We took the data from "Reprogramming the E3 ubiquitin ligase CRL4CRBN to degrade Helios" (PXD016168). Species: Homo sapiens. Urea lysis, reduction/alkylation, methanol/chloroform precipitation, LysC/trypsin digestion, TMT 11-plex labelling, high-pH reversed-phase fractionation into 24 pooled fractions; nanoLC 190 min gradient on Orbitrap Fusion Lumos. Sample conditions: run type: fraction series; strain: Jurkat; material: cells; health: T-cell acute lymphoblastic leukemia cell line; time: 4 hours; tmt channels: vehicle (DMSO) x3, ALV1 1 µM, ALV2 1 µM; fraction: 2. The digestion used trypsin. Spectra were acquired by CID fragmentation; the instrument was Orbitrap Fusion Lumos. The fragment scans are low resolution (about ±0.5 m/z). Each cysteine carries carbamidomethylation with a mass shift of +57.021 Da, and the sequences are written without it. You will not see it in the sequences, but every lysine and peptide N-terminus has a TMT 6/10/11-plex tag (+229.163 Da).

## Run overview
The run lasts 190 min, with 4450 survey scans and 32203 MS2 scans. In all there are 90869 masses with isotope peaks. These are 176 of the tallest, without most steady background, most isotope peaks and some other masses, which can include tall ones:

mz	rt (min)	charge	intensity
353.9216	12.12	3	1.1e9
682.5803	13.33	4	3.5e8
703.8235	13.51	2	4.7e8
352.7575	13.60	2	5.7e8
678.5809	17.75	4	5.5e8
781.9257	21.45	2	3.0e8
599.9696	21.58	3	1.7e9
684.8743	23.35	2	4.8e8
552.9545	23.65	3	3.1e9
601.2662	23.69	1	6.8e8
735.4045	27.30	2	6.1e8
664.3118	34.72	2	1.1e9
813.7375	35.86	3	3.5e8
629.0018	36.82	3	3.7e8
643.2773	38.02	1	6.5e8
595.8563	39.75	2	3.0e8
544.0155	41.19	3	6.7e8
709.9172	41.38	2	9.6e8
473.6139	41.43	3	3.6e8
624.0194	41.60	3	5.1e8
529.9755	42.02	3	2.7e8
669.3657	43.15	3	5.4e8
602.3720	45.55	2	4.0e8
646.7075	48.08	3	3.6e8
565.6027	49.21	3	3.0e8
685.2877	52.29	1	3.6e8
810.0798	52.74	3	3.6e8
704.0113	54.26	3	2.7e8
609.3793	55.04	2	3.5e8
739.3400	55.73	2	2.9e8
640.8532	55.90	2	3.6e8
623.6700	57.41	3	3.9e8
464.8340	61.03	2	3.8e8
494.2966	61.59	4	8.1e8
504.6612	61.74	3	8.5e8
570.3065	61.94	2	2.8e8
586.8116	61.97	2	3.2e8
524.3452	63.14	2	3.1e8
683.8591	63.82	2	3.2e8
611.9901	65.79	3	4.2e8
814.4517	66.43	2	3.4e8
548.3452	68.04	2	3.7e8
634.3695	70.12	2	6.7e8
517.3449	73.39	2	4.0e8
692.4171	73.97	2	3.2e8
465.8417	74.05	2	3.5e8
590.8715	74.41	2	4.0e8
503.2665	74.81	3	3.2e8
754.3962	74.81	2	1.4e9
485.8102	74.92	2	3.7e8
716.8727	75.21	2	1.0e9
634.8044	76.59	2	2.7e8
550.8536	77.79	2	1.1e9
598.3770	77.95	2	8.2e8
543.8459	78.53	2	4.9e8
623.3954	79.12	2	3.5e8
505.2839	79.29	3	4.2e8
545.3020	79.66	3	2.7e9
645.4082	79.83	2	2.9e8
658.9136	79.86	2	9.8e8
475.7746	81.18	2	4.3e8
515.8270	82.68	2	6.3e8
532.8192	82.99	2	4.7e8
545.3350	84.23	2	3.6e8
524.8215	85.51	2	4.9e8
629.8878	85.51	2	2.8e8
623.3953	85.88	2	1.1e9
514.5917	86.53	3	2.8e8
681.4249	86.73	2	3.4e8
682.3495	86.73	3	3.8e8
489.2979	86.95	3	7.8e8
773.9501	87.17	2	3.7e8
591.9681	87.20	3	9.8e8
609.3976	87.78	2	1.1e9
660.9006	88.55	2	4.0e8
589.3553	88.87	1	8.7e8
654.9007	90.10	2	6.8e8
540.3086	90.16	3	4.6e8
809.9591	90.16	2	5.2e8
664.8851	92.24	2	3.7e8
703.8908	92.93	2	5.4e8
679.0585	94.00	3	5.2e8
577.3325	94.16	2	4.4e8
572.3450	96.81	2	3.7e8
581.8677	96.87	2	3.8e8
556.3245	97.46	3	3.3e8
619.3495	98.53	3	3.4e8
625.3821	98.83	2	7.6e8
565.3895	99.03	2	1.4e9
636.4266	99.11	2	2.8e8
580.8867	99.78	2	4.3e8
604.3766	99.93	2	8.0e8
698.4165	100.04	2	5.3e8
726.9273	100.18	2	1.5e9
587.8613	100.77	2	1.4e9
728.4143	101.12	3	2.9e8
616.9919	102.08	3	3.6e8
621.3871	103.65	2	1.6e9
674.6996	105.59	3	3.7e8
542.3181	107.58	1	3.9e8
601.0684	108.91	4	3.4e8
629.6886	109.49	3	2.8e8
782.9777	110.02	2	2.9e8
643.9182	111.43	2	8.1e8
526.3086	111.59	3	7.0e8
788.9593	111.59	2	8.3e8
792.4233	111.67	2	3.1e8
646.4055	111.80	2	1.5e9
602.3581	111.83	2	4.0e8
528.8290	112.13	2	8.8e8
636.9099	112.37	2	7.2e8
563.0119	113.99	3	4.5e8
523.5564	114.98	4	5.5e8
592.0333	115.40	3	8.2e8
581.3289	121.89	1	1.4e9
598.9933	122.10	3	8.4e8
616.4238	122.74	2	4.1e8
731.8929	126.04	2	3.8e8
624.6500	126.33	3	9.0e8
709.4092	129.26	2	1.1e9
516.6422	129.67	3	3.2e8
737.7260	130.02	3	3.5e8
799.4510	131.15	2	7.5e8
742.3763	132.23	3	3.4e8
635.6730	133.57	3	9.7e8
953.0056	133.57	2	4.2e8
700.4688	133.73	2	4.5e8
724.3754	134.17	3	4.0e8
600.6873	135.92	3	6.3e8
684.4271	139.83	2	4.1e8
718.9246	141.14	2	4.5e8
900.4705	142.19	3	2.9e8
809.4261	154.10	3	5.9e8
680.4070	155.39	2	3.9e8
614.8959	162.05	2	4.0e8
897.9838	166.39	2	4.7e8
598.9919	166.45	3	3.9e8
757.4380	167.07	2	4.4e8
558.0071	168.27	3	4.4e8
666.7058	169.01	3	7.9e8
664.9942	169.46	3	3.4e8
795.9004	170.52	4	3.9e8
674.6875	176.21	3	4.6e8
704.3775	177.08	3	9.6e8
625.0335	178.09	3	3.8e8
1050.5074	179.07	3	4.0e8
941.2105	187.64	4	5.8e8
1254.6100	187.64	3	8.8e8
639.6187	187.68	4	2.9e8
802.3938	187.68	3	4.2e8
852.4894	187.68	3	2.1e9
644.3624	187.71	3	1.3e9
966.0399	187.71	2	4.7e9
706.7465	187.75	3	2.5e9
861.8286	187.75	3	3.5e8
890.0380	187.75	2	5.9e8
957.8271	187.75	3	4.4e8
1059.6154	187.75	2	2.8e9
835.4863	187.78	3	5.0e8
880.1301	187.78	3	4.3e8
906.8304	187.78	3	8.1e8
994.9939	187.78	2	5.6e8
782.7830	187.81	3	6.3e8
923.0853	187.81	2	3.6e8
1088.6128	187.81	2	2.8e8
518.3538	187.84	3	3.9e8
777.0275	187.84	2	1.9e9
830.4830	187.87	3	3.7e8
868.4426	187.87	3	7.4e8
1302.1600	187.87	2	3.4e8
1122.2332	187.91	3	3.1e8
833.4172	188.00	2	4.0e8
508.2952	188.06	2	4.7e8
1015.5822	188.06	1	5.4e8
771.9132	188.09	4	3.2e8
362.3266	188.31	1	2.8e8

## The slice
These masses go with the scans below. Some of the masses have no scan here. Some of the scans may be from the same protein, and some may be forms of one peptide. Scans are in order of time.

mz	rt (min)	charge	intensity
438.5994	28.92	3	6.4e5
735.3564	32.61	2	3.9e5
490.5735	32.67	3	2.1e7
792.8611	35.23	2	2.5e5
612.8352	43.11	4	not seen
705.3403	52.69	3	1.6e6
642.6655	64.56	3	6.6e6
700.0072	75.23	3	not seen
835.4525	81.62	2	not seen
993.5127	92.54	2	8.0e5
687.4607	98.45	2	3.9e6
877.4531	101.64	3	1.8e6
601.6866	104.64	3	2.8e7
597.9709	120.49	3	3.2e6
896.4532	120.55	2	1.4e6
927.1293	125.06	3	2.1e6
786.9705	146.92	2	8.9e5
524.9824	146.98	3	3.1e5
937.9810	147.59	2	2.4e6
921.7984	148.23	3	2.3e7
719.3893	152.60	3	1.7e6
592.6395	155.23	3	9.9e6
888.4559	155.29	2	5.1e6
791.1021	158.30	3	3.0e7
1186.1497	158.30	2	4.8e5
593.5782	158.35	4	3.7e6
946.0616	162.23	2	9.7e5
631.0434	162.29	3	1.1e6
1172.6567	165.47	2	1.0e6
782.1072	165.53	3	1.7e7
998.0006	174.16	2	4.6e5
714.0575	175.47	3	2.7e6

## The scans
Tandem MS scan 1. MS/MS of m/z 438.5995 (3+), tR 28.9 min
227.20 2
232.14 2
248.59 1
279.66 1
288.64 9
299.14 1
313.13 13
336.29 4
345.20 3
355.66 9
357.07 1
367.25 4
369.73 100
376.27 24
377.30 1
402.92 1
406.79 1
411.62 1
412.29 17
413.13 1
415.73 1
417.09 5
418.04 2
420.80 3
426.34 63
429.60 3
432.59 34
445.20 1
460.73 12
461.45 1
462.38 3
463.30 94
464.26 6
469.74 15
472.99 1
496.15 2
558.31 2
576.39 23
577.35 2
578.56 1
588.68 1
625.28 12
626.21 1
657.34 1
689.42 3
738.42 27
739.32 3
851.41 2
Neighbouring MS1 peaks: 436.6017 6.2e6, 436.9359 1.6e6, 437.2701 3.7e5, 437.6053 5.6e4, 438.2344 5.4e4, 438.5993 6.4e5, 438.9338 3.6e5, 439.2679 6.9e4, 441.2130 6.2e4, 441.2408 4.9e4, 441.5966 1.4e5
Likeliest peptide: HEELLSK
Conf.: firm
Lower-ranked matches: -
Assigned peaks:
- y2++, 232.14
- y3++, 288.64
- b3++, 313.13
- y4-H2O++, 336.29
- y4++, 345.20
- b1, 367.25
- b4++, 369.73
- y1, 376.27
- y1 isotope, 377.30
- b5++, 426.34
- precursor-H2O+++, 432.59
- b6-H2O++, 460.73
- y2, 463.30
- y2 isotope, 464.26
- b6++, 469.74
- y3, 576.39
- y3 isotope, 577.35
- b3, 625.28
- b3 isotope, 626.21
- y4, 689.42
- b4, 738.42
- b4 isotope, 739.32

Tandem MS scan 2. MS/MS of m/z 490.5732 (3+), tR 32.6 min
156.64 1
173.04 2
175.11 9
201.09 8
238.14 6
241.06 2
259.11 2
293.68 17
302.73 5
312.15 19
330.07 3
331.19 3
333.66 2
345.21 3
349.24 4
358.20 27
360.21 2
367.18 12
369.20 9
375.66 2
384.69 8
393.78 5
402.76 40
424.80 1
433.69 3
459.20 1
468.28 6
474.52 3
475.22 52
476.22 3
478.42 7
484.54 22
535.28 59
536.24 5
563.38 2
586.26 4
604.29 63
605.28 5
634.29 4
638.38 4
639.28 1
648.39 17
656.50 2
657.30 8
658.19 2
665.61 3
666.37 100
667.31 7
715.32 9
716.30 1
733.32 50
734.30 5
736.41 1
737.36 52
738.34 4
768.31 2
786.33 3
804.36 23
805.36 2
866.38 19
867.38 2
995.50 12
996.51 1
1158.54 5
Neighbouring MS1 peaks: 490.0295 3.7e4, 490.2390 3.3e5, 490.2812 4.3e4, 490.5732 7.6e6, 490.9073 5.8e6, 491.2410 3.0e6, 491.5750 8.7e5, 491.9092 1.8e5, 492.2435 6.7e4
Likeliest peptide: TFGMAEEYHR
Conf.: firm
Lower-ranked matches: -
Assigned peaks:
- y1, 175.11
- y3++, 238.14
- y4++, 302.73
- y2, 312.15
- b1, 331.19
- y5-H2O++, 358.20
- b5-H2O++, 360.21
- y5++, 367.18
- b5++, 369.20
- y6-H2O++, 393.78
- y6++, 402.76
- b6++, 433.69
- y7++, 468.28
- y3, 475.22
- y3 isotope, 476.22
- b2, 478.42
- precursor-H2O+++, 484.54
- b3, 535.28
- b3 isotope, 536.24
- y4-H2O, 586.26
- y4, 604.29
- y4 isotope, 605.28
- a4, 638.38
- b9++ or b4-H2O, 648.39
- b4, 666.37
- b4 isotope, 667.31
- y5-H2O, 715.32
- y5-H2O isotope, 716.30
- y5, 733.32
- y5 isotope, 734.30
- b5, 737.36
- b5 isotope, 738.34
- y6-H2O, 786.33
- y6, 804.36
- y6 isotope, 805.36
- b6, 866.38
- b6 isotope, 867.38
- b7, 995.50
- b7 isotope, 996.51
- b8, 1158.54

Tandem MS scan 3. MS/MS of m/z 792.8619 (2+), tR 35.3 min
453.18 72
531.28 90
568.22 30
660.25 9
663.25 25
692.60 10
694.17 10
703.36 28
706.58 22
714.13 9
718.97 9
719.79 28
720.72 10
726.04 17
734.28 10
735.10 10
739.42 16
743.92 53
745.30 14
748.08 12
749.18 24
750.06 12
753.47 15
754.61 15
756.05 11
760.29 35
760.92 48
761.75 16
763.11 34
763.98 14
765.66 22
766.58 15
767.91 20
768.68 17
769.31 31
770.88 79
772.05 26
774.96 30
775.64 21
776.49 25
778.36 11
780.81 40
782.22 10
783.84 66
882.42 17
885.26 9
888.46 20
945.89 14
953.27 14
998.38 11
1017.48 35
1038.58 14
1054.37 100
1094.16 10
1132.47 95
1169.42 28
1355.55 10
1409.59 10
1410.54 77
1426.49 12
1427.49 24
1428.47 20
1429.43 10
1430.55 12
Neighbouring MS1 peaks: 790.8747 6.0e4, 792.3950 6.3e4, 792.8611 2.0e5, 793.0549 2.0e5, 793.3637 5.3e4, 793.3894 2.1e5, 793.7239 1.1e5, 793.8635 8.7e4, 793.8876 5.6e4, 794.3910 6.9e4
Likeliest peptide: WDTAGQEDYDR
Conf.: firm
Lower-ranked matches: -
Assigned peaks:
- y3, 453.18
- b2, 531.28
- y4, 568.22
- b4, 703.36
- b5, 760.29
- precursor-H2O++, 783.84
- y7, 882.42
- b6, 888.46
- y8, 953.27
- b7, 1017.48
- y9, 1054.37
- b8, 1132.47
- y10, 1169.42
- b10, 1410.54

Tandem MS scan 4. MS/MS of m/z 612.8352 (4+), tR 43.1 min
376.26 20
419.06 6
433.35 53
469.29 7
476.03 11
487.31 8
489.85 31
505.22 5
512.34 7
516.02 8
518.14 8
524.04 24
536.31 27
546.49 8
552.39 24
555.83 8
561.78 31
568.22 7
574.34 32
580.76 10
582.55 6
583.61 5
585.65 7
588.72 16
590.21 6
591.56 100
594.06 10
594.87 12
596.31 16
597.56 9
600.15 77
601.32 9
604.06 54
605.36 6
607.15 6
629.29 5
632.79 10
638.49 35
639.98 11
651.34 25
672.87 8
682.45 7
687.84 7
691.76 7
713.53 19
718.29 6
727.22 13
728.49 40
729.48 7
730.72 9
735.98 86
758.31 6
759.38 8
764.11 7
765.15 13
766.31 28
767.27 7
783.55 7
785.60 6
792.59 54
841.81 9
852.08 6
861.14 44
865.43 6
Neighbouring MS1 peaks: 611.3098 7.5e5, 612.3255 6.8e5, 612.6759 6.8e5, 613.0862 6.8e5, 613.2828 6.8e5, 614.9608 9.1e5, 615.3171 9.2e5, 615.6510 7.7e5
Likeliest peptide: GLSLQHIGRPHSGIDDCK
Conf.: firm
Lower-ranked matches: -
Assigned peaks:
- y1, 376.26
- b6++, 433.35
- b3, 487.31
- b7++, 489.85
- y2, 536.31
- b14+++, 561.78
- y13+++, 574.34
- y8++, 580.76
- b9++, 596.31
- b15+++, 600.15
- y9++, 629.29
- b16+++, 638.49
- y3, 651.34
- b11++, 713.53
- b5, 728.49
- b5 isotope, 729.48
- y11++, 735.98
- y4, 766.31
- y4 isotope, 767.27
- b13++, 785.60
- y12++, 792.59
- y13++, 861.14
- b6, 865.43

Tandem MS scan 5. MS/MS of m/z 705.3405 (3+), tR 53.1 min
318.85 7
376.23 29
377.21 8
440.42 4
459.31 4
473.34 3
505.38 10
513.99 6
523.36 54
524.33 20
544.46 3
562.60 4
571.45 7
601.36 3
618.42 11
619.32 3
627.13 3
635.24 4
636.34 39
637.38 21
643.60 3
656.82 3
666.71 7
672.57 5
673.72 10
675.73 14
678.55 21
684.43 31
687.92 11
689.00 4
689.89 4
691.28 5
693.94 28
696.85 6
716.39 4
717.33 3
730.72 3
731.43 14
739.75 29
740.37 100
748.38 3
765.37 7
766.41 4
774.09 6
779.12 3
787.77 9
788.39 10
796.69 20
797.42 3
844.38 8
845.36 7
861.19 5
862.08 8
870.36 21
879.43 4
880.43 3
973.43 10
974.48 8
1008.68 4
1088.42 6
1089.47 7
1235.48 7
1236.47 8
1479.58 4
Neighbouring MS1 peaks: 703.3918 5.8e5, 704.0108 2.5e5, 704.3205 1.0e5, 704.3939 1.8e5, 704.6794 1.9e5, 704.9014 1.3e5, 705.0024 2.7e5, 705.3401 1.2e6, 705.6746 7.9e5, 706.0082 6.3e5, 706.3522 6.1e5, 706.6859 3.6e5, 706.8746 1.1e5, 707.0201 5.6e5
Likeliest peptide: LEEDQEDM(+15.99)NELM(+15.99)K
Conf.: firm
Lower-ranked matches: -
Assigned peaks:
- y3++, 318.85
- y1, 376.23
- y1 isotope, 377.21
- y2, 523.36
- y2 isotope, 524.33
- y7++, 571.45
- b3, 601.36
- b8++ or y3-H2O, 618.42
- y3, 636.34
- y3 isotope, 637.38
- b9++, 675.73
- b4, 716.39
- b10++, 739.75
- y4, 765.37
- y4 isotope, 766.41
- b11-H2O++ or b11-NH3++, 787.77
- b11++, 796.69
- b5, 844.38
- b12++, 870.36
- y5, 879.43
- b6, 973.43
- b7, 1088.42
- b8, 1235.48

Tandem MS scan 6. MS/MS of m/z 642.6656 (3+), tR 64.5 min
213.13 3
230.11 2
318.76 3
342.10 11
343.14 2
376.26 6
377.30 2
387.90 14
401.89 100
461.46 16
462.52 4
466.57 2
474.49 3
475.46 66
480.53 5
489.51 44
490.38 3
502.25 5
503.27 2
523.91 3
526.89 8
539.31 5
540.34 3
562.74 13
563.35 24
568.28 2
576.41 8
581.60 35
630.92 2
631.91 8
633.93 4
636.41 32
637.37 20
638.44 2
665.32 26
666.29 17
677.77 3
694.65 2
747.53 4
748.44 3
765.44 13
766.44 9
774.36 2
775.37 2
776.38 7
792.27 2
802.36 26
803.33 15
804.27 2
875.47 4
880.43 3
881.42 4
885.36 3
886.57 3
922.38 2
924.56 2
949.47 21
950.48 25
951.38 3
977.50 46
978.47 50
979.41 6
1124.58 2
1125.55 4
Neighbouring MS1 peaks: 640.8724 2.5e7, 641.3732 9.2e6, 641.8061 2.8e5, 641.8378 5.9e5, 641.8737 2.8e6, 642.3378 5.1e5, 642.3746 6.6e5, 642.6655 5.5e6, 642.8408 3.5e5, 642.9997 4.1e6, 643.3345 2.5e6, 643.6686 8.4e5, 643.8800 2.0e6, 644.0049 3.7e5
Likeliest peptide: SNAYHFPDEPYK
Conf.: firm
Lower-ranked matches: -
Assigned peaks:
- y3++, 318.76
- y1, 376.26
- y1 isotope, 377.30
- b5++, 401.89
- b6++, 475.46
- y6++, 489.51
- b3, 502.25
- b3 isotope, 503.27
- b7++, 523.91
- y2, 539.31
- y7++, 562.74
- b8++, 581.60
- y3, 636.41
- b4, 665.32
- y4, 765.44
- b5, 802.36
- b5 isotope, 803.33
- y5, 880.43
- b6, 949.47
- y6, 977.50
- y7, 1124.58

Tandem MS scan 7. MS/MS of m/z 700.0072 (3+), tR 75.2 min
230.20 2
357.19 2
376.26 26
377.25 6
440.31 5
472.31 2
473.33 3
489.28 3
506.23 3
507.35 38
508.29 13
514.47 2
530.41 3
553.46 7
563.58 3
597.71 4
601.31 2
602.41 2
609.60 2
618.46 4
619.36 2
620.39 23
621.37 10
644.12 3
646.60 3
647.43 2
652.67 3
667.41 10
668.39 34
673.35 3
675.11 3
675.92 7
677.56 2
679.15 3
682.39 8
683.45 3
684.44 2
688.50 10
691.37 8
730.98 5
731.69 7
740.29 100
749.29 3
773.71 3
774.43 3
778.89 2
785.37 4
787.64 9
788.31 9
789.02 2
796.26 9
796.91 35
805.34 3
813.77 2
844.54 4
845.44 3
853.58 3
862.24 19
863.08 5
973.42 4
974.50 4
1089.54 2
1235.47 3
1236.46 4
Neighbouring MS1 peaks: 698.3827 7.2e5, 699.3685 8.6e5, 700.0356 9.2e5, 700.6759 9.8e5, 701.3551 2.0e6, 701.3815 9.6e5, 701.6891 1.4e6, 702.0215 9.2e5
Compared with scan 5, this peptide measures about 16.00 Da lighter. Shared peaks include scan 5's b3, b5, b6, b8, b11++ and y1. Moved by the same mass, divided by the ion's charge: that scan's b12++ to 862.24, y2 to 507.35, y3 to 620.39.
Likeliest peptide: LEEDQEDM(+15.99)NELMK
Conf.: firm
Lower-ranked matches: -
Assigned peaks:
- y1, 376.26
- y1 isotope, 377.25
- b2, 472.31
- y2-H2O, 489.28
- y2, 507.35
- y2 isotope, 508.29
- b3, 601.31
- y3-H2O, 602.41
- y3, 620.39
- y3 isotope, 621.37
- a4, 688.50
- b10++, 740.29
- b11-H2O++, 787.64
- b11++, 796.26
- y11++, 813.77
- b5, 844.54
- b12++, 862.24
- b6, 973.42
- b8, 1235.47

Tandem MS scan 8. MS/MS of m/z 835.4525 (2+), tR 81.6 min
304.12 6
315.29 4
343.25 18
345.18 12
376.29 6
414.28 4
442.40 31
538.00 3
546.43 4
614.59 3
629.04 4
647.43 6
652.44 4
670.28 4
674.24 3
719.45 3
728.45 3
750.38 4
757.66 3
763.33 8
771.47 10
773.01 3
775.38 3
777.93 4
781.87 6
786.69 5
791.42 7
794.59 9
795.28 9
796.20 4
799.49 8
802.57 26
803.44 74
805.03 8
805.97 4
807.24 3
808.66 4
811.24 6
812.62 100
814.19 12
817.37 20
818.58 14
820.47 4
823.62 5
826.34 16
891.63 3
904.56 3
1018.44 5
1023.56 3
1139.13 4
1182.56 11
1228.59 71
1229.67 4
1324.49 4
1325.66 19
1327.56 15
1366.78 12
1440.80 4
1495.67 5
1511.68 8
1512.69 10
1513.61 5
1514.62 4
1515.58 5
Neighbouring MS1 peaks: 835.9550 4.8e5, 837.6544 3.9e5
Likeliest peptide: LVPLNQES(+27.99)VEER
Conf.: good
Lower-ranked matches: -
Assigned peaks:
- y2, 304.12
- a1, 315.29
- b1, 343.25
- a2, 414.28
- b2, 442.40
- y5, 647.43
- b4, 652.44
- precursor-H2O++, 826.34
- y8, 1018.44
- b7, 1023.56
- y10, 1228.59
- y10 isotope, 1229.67
- y11, 1327.56
- b10, 1366.78
- b11, 1495.67

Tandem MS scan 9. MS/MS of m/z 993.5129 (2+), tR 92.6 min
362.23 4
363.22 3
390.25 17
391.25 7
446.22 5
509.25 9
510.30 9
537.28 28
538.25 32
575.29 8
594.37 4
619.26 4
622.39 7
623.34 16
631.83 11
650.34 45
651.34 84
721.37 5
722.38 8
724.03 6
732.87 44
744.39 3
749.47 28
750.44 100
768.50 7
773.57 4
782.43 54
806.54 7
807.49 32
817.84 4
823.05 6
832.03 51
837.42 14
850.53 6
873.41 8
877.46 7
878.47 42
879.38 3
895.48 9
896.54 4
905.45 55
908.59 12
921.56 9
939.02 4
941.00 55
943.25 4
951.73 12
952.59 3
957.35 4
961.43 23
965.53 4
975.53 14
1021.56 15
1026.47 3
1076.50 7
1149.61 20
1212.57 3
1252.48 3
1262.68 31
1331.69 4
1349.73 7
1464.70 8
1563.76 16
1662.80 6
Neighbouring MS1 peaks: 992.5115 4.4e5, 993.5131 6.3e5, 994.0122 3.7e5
Likeliest peptide: VQHQDALQISDVVM(+15.99)AS
Conf.: firm
Lower-ranked matches: -
Assigned peaks:
- b3, 594.37
- y6-H2O, 619.26
- b9++, 631.83
- b4, 722.38
- b11++, 732.87
- b12++, 782.43
- b13++, 832.03
- y8 or b5, 837.42
- b14++, 905.45
- b6, 908.59
- b15++, 941.00
- y9, 965.53
- b7, 1021.56
- y11 or b8, 1149.61
- b9, 1262.68
- b10-H2O, 1331.69
- b10, 1349.73
- b11, 1464.70
- b12, 1563.76
- b13, 1662.80

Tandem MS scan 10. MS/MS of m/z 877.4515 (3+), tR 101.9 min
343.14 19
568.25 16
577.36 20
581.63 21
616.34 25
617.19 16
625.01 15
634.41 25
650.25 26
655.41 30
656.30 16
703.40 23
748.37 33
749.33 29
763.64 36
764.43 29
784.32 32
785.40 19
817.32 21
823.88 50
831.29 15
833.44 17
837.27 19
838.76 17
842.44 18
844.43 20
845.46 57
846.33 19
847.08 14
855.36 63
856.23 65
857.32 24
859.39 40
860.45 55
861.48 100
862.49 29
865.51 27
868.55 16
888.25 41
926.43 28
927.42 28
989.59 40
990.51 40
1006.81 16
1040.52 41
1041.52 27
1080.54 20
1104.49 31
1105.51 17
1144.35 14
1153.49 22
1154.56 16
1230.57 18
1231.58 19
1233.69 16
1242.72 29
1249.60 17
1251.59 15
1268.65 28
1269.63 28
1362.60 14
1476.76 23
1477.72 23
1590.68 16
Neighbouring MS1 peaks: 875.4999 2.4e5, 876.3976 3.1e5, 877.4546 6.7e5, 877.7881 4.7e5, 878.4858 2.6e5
Likeliest peptide: unidentified

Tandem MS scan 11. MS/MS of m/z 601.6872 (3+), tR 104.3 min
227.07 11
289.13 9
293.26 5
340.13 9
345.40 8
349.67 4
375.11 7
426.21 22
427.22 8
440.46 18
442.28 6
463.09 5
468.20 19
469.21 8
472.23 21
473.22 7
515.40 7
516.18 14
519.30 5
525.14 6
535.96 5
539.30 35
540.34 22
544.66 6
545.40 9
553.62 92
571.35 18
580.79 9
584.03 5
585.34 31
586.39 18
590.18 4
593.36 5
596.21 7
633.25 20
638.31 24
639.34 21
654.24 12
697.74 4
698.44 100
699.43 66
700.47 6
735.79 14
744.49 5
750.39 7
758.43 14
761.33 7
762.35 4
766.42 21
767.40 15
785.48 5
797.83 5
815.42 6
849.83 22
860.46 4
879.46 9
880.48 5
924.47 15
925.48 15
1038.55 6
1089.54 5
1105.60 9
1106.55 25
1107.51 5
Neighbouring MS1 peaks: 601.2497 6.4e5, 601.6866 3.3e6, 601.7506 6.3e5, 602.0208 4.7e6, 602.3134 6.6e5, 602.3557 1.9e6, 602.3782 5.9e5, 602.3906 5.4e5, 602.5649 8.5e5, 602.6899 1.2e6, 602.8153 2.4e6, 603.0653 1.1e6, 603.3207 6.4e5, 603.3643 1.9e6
Likeliest peptide: NQLLPELQVIHNR
Conf.: firm
Lower-ranked matches: -
Assigned peaks:
- y2, 289.13
- y3, 426.21
- y3 isotope, 427.22
- y7++, 440.46
- b2, 472.23
- b2 isotope, 473.22
- b7++, 519.30
- y4, 539.30
- y9++, 553.62
- b3, 585.34
- b9++, 633.25
- y5, 638.31
- b4, 698.44
- b11++, 758.43
- y6, 766.42
- y7, 879.46
- y7 isotope, 880.48
- b6, 924.47
- y9, 1105.60

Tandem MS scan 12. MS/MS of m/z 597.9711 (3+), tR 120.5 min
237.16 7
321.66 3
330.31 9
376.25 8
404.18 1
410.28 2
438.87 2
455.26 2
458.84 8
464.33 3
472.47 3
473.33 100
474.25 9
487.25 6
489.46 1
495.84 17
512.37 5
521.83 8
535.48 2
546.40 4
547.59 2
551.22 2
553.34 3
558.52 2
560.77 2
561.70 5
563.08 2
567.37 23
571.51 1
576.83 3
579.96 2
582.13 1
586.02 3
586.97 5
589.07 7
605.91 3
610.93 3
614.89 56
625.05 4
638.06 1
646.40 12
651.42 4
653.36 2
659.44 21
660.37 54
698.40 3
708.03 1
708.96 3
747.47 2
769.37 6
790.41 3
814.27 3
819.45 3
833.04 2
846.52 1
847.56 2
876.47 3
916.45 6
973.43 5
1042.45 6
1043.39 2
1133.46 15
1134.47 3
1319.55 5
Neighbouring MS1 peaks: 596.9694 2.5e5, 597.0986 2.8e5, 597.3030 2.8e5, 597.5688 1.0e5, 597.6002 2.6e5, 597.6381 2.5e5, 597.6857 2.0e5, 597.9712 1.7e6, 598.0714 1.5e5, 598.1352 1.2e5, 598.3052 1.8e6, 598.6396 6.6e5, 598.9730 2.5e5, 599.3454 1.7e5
Likeliest peptide: AYSFAM(+15.99)GCWPK
Conf.: firm
Lower-ranked matches: -
Assigned peaks:
- y2++, 237.16
- y3++, 330.31
- y1, 376.25
- y4++, 410.28
- y5++, 438.87
- b6++, 458.84
- b2, 464.33
- y2, 473.33
- y2 isotope, 474.25
- b7++, 487.25
- y6++, 512.37
- b8++, 567.37
- b9-H2O++, 651.42
- y3, 659.44
- b9++, 660.37
- b4, 698.40
- b10++, 708.96
- b5, 769.37
- y4, 819.45
- y5, 876.47
- b6, 916.45
- b7, 973.43
- b8, 1133.46
- b8 isotope, 1134.47
- b9, 1319.55

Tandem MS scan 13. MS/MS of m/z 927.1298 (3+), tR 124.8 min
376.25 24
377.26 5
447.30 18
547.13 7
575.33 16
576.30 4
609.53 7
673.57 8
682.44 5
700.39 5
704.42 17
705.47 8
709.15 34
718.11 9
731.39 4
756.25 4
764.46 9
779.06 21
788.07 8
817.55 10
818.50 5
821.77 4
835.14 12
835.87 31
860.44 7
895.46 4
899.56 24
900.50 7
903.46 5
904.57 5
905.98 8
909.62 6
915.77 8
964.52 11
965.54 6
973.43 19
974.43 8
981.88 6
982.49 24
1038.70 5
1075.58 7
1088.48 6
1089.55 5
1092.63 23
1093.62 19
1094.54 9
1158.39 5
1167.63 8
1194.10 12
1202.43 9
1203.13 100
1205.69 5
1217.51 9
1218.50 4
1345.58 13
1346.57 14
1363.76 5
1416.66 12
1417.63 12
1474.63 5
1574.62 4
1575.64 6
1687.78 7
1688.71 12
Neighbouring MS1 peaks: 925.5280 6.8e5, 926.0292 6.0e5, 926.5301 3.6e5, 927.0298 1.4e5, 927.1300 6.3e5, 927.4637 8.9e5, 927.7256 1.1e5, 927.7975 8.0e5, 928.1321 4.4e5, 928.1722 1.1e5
Likeliest peptide: DQEEELDEQAGTIQM(+15.99)LEQAK
Conf.: firm
Lower-ranked matches: -
Assigned peaks:
- y1, 376.25
- y1 isotope, 377.26
- y2, 447.30
- y3, 575.33
- y3 isotope, 576.30
- y10-H2O++ or b9++, 673.57
- y10++, 682.44
- y4, 704.42
- y4 isotope, 705.47
- b10++, 709.15
- y11++, 718.11
- b4, 731.39
- b12-H2O++, 779.06
- b12++, 788.07
- y5, 817.55
- y5 isotope, 818.50
- b13-H2O++, 835.87
- b5, 860.44
- b14-H2O++, 899.56
- y6, 964.52
- y6 isotope, 965.54
- b6, 973.43
- b6 isotope, 974.43
- b15++, 981.88
- b16++, 1038.70
- y7-NH3, 1075.58
- b7, 1088.48
- y7, 1092.63
- y7 isotope, 1093.62
- b19++, 1202.43
- y8, 1205.69
- b8, 1217.51
- b8 isotope, 1218.50
- b9, 1345.58
- y10, 1363.76
- b10, 1416.66
- b12, 1574.62
- b13, 1687.78

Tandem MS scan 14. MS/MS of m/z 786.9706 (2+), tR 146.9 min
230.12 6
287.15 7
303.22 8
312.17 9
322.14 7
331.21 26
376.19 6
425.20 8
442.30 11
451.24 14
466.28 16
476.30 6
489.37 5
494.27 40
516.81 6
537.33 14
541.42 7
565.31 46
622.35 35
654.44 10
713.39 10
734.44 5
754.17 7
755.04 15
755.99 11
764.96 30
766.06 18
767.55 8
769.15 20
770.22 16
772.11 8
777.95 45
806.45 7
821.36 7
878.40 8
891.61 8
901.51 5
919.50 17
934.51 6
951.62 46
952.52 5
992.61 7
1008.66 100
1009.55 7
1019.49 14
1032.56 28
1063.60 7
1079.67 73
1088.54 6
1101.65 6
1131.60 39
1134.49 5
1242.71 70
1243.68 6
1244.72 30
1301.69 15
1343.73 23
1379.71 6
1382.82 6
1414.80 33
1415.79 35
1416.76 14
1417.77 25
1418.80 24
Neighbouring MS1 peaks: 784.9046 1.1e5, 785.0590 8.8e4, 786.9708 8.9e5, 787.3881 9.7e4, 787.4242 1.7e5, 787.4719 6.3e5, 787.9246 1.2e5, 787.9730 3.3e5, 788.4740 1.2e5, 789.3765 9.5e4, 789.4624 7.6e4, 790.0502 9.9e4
Likeliest peptide: TYAGPSLLVLGPR
Conf.: firm
Lower-ranked matches: -
Assigned peaks:
- a1, 303.22
- y3-NH3, 312.17
- b1, 331.21
- y4-NH3, 425.20
- y4, 442.30
- a2, 466.28
- b2, 494.27
- a3, 537.33
- y5, 541.42
- b3, 565.31
- b4, 622.35
- y6, 654.44
- y7, 767.55
- precursor-H2O++, 777.95
- b6, 806.45
- b7-H2O, 901.51
- b7, 919.50
- y9-NH3, 934.51
- y9, 951.62
- y9 isotope, 952.52
- y10, 1008.66
- y10 isotope, 1009.55
- b8, 1032.56
- y11, 1079.67
- b9, 1131.60
- y12, 1242.71
- y12 isotope, 1243.68
- b10, 1244.72
- b11, 1301.69

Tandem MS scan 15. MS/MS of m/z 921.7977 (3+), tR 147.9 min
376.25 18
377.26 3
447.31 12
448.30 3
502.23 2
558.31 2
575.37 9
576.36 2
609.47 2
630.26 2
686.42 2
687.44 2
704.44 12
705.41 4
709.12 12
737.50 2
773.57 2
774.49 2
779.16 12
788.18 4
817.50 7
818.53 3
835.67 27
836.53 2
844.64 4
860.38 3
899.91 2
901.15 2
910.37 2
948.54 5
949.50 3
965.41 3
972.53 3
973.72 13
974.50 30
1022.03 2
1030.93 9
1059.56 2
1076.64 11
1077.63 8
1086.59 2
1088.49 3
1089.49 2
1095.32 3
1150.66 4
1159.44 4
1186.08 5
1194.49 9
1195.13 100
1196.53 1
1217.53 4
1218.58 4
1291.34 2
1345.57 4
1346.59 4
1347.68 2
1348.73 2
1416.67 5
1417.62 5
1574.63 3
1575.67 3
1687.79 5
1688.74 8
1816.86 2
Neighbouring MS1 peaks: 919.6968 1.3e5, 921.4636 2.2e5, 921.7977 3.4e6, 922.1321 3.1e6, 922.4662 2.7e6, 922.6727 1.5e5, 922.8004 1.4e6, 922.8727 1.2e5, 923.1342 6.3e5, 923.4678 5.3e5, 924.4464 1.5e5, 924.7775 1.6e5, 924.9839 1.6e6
Against scan 13, this peptide measures about 16.00 Da lighter. Recurring here: that scan's b10++, b12, b13, y1, y2, y3, y4 and y5. Shifted by that mass, divided by the ion's charge: scan 13's b16++ to 1030.93, b19++ to 1194.49, y6 to 948.54, y7 to 1076.64.
Likeliest peptide: DQEEELDEQAGTIQMLEQAK
Conf.: firm
Lower-ranked matches: -
Assigned peaks:
- y1, 376.25
- y1 isotope, 377.26
- y2, 447.31
- y2 isotope, 448.30
- y3, 575.37
- y3 isotope, 576.36
- y4, 704.44
- y4 isotope, 705.41
- b10++, 709.12
- b12-H2O++, 779.16
- y5, 817.50
- y5 isotope, 818.53
- b13-H2O++, 835.67
- b13++, 844.64
- b5, 860.38
- y6, 948.54
- y6 isotope, 949.50
- b15++ or b6, 973.72
- b16++, 1030.93
- y7-NH3, 1059.56
- y7, 1076.64
- y7 isotope, 1077.63
- b7, 1088.49
- b7 isotope, 1089.49
- b19++, 1194.49
- b8, 1217.53
- b8 isotope, 1218.58
- b9, 1345.57
- b9 isotope, 1346.59
- b10, 1416.67
- b12, 1574.63
- b12 isotope, 1575.67
- b13, 1687.79

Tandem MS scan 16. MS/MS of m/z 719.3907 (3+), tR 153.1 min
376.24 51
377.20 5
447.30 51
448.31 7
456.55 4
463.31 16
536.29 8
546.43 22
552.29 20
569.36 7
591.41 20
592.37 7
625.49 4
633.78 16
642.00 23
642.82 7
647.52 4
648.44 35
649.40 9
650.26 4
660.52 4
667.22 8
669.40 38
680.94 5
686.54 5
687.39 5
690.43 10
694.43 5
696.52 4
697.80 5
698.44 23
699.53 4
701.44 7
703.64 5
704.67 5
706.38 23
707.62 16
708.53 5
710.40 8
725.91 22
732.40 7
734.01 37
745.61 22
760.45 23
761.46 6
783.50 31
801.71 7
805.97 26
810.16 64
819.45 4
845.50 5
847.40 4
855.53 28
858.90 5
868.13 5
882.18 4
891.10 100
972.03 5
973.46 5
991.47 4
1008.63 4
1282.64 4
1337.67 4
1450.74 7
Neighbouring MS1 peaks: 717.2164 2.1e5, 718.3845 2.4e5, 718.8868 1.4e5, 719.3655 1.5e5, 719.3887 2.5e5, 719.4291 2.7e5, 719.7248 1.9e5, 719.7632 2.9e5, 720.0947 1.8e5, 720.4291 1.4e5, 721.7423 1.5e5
Likeliest peptide: LIM(+15.99)AGNYEEALCVAK
Conf.: firm
Lower-ranked matches: -
Assigned peaks:
- y1, 376.24
- y1 isotope, 377.20
- y2, 447.30
- y2 isotope, 448.31
- y3, 546.43
- b8++, 569.36
- b9++, 633.78
- b10++, 669.40
- y4, 706.38
- b11++, 725.91
- b12++, 805.97
- y5, 819.45
- b6, 845.50
- b13++, 855.53
- b14++, 891.10
- b7-NH3, 991.47
- b7, 1008.63
- b10, 1337.67
- b11, 1450.74

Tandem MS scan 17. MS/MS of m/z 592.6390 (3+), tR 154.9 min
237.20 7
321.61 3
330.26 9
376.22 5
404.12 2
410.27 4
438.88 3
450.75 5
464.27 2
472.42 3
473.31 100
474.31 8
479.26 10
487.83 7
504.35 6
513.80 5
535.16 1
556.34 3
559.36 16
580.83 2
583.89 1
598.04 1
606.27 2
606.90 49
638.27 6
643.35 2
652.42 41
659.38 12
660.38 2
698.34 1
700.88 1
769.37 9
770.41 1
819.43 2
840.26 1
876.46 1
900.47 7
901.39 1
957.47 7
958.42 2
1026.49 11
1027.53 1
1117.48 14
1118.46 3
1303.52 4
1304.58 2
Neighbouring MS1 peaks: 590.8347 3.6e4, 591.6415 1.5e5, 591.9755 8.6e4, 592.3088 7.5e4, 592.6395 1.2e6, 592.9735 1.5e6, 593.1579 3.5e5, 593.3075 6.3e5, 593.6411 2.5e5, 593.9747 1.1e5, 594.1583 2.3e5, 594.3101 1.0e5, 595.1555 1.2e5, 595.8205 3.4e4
Relative to scan 12, this peptide measures about 16.00 Da lighter. The peaks in common include that scan's y2, y2++, y3, y3++, y4, y4++, y5 and y5++. Moved by the same mass, divided by the ion's charge: scan 12's b6 to 900.47, b6++ to 450.75, b7 to 957.47, b7++ to 479.26, b8 to 1117.48.
Likeliest peptide: AYSFAMGCWPK
Conf.: firm
Lower-ranked matches: -
Assigned peaks:
- y2++, 237.20
- y3++, 330.26
- y1, 376.22
- y4++, 410.27
- y5++, 438.88
- b6++, 450.75
- b2, 464.27
- y2, 473.31
- y2 isotope, 474.31
- b7++, 479.26
- y6++, 504.35
- b8++, 559.36
- b9-H2O++, 643.35
- b9++, 652.42
- y3, 659.38
- y3 isotope, 660.38
- b4, 698.34
- b5, 769.37
- b5 isotope, 770.41
- y4, 819.43
- y5, 876.46
- b6, 900.47
- b6 isotope, 901.39
- b7, 957.47
- b7 isotope, 958.42
- b8, 1117.48
- b8 isotope, 1118.46
- b9, 1303.52
- b9 isotope, 1304.58

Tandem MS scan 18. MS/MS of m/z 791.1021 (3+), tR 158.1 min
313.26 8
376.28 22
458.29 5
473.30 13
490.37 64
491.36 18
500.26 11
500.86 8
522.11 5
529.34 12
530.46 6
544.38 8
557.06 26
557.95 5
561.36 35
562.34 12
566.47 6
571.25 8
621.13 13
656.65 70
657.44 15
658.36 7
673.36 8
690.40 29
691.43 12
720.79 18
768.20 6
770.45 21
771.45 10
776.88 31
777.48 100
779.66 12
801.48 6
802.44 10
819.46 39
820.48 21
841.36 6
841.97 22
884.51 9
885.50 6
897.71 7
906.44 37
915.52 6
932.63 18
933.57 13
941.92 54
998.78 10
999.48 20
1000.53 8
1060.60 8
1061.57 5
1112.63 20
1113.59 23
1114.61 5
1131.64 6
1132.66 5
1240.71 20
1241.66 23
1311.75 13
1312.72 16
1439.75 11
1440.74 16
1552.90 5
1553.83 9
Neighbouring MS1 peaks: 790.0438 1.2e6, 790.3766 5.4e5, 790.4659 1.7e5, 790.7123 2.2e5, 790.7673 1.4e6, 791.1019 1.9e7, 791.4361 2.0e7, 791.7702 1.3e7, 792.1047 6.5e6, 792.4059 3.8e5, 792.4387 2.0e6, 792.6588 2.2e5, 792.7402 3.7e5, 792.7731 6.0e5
Likeliest peptide: DLAQINDLQAQLEEANK
Conf.: firm
Lower-ranked matches: -
Assigned peaks:
- y1, 376.28
- b2, 458.29
- y2-NH3, 473.30
- y2, 490.37
- y2 isotope, 491.36
- b7++, 500.26
- b3, 529.34
- y3-NH3, 544.38
- b8++, 557.06
- y3, 561.36
- y3 isotope, 562.34
- y8++, 566.47
- b9++, 621.13
- b10++, 656.65
- y4-NH3, 673.36
- y4, 690.40
- y4 isotope, 691.43
- b11++, 720.79
- b5, 770.45
- b5 isotope, 771.45
- b12++, 776.88
- y5-NH3, 802.44
- y5, 819.46
- y5 isotope, 820.48
- b13++, 841.36
- b6, 884.51
- b6 isotope, 885.50
- b14++, 906.44
- y6-NH3, 915.52
- y6, 932.63
- y6 isotope, 933.57
- b15++, 941.92
- b16++, 998.78
- b7, 999.48
- b7 isotope, 1000.53
- y7, 1060.60
- y7 isotope, 1061.57
- b8, 1112.63
- y8-H2O, 1113.59
- y8, 1131.64
- b9, 1240.71
- y9-H2O, 1241.66
- b10, 1311.75
- b11, 1439.75
- b12, 1552.90

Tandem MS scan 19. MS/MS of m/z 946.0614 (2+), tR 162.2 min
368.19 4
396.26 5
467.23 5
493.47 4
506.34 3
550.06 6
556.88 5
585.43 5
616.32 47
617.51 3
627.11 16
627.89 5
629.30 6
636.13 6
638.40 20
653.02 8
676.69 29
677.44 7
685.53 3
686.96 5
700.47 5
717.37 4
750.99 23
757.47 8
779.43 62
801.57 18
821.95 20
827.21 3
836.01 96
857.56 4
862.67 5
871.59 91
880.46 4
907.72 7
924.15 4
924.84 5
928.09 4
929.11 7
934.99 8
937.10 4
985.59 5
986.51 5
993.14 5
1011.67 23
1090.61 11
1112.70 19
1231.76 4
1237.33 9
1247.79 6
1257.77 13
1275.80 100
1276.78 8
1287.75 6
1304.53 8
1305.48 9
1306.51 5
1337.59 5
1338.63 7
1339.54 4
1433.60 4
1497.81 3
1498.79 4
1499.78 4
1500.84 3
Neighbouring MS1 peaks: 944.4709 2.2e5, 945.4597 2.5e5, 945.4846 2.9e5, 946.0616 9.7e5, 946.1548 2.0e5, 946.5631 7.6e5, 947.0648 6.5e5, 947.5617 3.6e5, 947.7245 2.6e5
Likeliest peptide: KLTPITYPQGLAM
Conf.: firm
Lower-ranked matches: -
Assigned peaks:
- y6, 616.32
- y6 isotope, 617.51
- b7++, 638.40
- b2, 700.47
- b9++, 750.99
- y7, 779.43
- b3, 801.57
- b11++, 836.01
- b12++, 871.59
- y8, 880.46
- precursor-H2O++, 937.10
- b5, 1011.67
- y10, 1090.61
- b6, 1112.70
- a7, 1247.79
- b7-H2O, 1257.77
- b7, 1275.80
- b7 isotope, 1276.78
- y12-NH3, 1287.75

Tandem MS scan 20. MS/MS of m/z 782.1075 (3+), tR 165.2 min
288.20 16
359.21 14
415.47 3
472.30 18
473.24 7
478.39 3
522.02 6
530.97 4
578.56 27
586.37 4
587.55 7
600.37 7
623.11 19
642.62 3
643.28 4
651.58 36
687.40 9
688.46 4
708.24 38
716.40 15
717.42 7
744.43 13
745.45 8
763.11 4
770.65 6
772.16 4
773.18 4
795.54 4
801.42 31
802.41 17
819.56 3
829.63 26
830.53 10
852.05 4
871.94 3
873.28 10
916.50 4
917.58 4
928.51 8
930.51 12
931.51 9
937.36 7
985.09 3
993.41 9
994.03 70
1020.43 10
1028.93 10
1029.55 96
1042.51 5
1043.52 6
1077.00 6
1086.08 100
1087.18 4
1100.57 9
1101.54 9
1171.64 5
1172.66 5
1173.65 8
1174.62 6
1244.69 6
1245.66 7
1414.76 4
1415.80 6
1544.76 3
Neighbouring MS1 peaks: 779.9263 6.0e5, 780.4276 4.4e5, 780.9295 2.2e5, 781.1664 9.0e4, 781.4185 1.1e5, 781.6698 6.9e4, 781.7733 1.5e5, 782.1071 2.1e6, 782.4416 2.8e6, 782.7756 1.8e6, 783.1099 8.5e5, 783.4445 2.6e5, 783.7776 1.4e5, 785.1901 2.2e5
Likeliest peptide: AGSATVLSGSIAGLEGGSQLALR
Conf.: firm
Lower-ranked matches: -
Assigned peaks:
- y2, 288.20
- y3, 359.21
- y4, 472.30
- y4 isotope, 473.24
- b11-H2O++, 578.56
- y12++, 586.37
- b11++, 587.55
- y5, 600.37
- b12++, 623.11
- b13++, 651.58
- y6, 687.40
- y6 isotope, 688.46
- b14++, 708.24
- b6, 716.40
- b6 isotope, 717.42
- y7, 744.43
- y7 isotope, 745.45
- y8, 801.42
- y8 isotope, 802.41
- b17++ or b7, 829.63
- b18++, 873.28
- b8, 916.50
- y9, 930.51
- y9 isotope, 931.51
- b20++, 993.41
- b21++, 1029.55
- b10-H2O, 1042.51
- y10, 1043.52
- b22++, 1086.08
- y11, 1100.57
- y12, 1171.64
- b11, 1173.65
- b11 isotope, 1174.62
- b12, 1244.69
- b14, 1414.76

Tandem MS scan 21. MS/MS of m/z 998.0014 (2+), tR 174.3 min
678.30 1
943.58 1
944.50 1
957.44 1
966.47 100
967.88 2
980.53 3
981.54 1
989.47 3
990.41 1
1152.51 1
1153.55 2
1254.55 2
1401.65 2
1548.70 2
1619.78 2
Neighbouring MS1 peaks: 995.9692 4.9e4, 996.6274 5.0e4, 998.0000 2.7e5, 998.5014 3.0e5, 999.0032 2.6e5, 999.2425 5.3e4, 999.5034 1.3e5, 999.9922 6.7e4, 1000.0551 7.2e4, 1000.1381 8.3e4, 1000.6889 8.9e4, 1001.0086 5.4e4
Likeliest peptide: M(+15.99)AFFTYPTLTEICR
Conf.: tentative
Lower-ranked matches: -
Assigned peaks:
- y5, 678.30

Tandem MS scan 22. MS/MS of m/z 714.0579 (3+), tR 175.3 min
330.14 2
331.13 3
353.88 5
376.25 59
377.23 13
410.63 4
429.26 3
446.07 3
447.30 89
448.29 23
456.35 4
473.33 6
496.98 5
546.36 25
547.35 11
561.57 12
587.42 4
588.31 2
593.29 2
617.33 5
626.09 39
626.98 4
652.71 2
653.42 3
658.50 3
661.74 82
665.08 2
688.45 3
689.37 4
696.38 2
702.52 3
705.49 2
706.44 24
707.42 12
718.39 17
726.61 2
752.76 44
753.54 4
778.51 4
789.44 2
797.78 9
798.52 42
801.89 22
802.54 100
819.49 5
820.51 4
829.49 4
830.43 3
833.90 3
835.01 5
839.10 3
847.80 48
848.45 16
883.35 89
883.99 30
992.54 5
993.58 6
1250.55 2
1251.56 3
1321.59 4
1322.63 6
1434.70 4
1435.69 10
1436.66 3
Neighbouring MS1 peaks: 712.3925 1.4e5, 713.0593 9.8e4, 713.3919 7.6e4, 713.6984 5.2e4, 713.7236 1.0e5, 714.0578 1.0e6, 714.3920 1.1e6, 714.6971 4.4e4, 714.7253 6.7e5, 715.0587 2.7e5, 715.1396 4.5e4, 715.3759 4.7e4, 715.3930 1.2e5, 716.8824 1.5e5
Relative to scan 16, this peptide measures about 16.00 Da lighter. Shared peaks include scan 16's y1, y2, y3, y4 and y5. Moved by the same mass, divided by the ion's charge: scan 16's b6 to 829.49, b7 to 992.54, b8++ to 561.57, b9++ to 626.09, b10 to 1321.59.
Likeliest peptide: LIMAGNYEEALCVAK
Conf.: firm
Lower-ranked matches: -
Assigned peaks:
- y4++, 353.88
- y1, 376.25
- y1 isotope, 377.23
- y2-H2O, 429.26
- y2, 447.30
- y2 isotope, 448.29
- b2, 456.35
- b7++, 496.98
- y3, 546.36
- y3 isotope, 547.35
- b8++, 561.57
- b3, 587.42
- b9++, 626.09
- b4, 658.50
- b10++, 661.74
- y4-H2O, 688.45
- y4-NH3, 689.37
- y4, 706.44
- y4 isotope, 707.42
- b12++, 797.78
- y5-NH3, 802.54
- y5, 819.49
- b6, 829.49
- b6 isotope, 830.43
- b13++, 847.80
- b14++, 883.35
- b7, 992.54
- b9, 1250.55
- b10, 1321.59
- b11, 1434.70

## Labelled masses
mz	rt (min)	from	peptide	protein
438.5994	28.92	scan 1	HEELLSK	ABCB10
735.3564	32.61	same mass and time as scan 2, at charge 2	TFGMAEEYHR	NUP93
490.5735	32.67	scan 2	TFGMAEEYHR	NUP93
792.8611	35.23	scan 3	WDTAGQEDYDR	RAC1 (or a close relative)
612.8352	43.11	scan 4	GLSLQHIGRPHSGIDDCK	ERI3
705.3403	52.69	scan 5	LEEDQEDM(+15.99)NELM(+15.99)K	MYO18A
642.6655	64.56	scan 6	SNAYHFPDEPYK	UFSP2
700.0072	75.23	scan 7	LEEDQEDM(+15.99)NELMK	MYO18A
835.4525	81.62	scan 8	LVPLNQES(+27.99)VEER	NUP93
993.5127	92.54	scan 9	VQHQDALQISDVVM(+15.99)AS	KPNB1
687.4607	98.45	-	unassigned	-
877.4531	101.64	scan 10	unassigned	-
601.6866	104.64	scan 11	NQLLPELQVIHNR	IPO11
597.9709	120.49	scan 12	AYSFAM(+15.99)GCWPK	ERI3
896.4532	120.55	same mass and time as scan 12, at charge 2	AYSFAM(+15.99)GCWPK	ERI3
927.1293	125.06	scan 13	DQEEELDEQAGTIQM(+15.99)LEQAK	MYO18A
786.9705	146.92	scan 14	TYAGPSLLVLGPR	MYO18A
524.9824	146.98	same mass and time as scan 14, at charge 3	TYAGPSLLVLGPR	MYO18A
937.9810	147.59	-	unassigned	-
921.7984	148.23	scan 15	DQEEELDEQAGTIQMLEQAK	MYO18A
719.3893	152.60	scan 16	LIM(+15.99)AGNYEEALCVAK	MTR
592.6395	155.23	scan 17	AYSFAMGCWPK	ERI3
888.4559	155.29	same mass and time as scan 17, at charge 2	AYSFAMGCWPK	ERI3
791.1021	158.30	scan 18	DLAQINDLQAQLEEANK	MYO18A
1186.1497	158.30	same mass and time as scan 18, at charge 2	DLAQINDLQAQLEEANK	MYO18A
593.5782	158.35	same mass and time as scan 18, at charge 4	DLAQINDLQAQLEEANK	MYO18A
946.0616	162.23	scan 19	KLTPITYPQGLAM	RAC1
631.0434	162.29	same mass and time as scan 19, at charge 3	KLTPITYPQGLAM	RAC1
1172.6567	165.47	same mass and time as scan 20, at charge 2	AGSATVLSGSIAGLEGGSQLALR	MYO18A
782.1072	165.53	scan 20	AGSATVLSGSIAGLEGGSQLALR	MYO18A
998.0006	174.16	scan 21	M(+15.99)AFFTYPTLTEICR (uncertain)	IPO11, if the peptide is right
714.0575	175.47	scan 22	LIMAGNYEEALCVAK	MTR

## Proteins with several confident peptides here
- Scans 2 and 8: 2 peptides of Nuclear pore complex protein Nup93 (NUP93, Q8N1F7). These scans cover residues 121-130 and 719-730 of its 819 residues.
- Scans 3 and 19: 2 peptides of Ras-related C3 botulinum toxin substrate 1 (RAC1, P63000). These scans cover residues 56-66 and 133-145 of its 192 residues. 1 of the peptides could also come from a close relative.
- Scans 4, 12 and 17: 2 peptides of ERI1 exoribonuclease 3 (ERI3, O43414). These scans cover residues 278-288 and 297-314 of its 337 residues.
- Scans 5, 7, 13, 14, 15, 18 and 20: 5 peptides of Unconventional myosin-XVIIIa (MYO18A, Q92614). These scans cover residues 436-448, 978-1000, 1553-1572, 1748-1760 and 1772-1788 of its 2054 residues.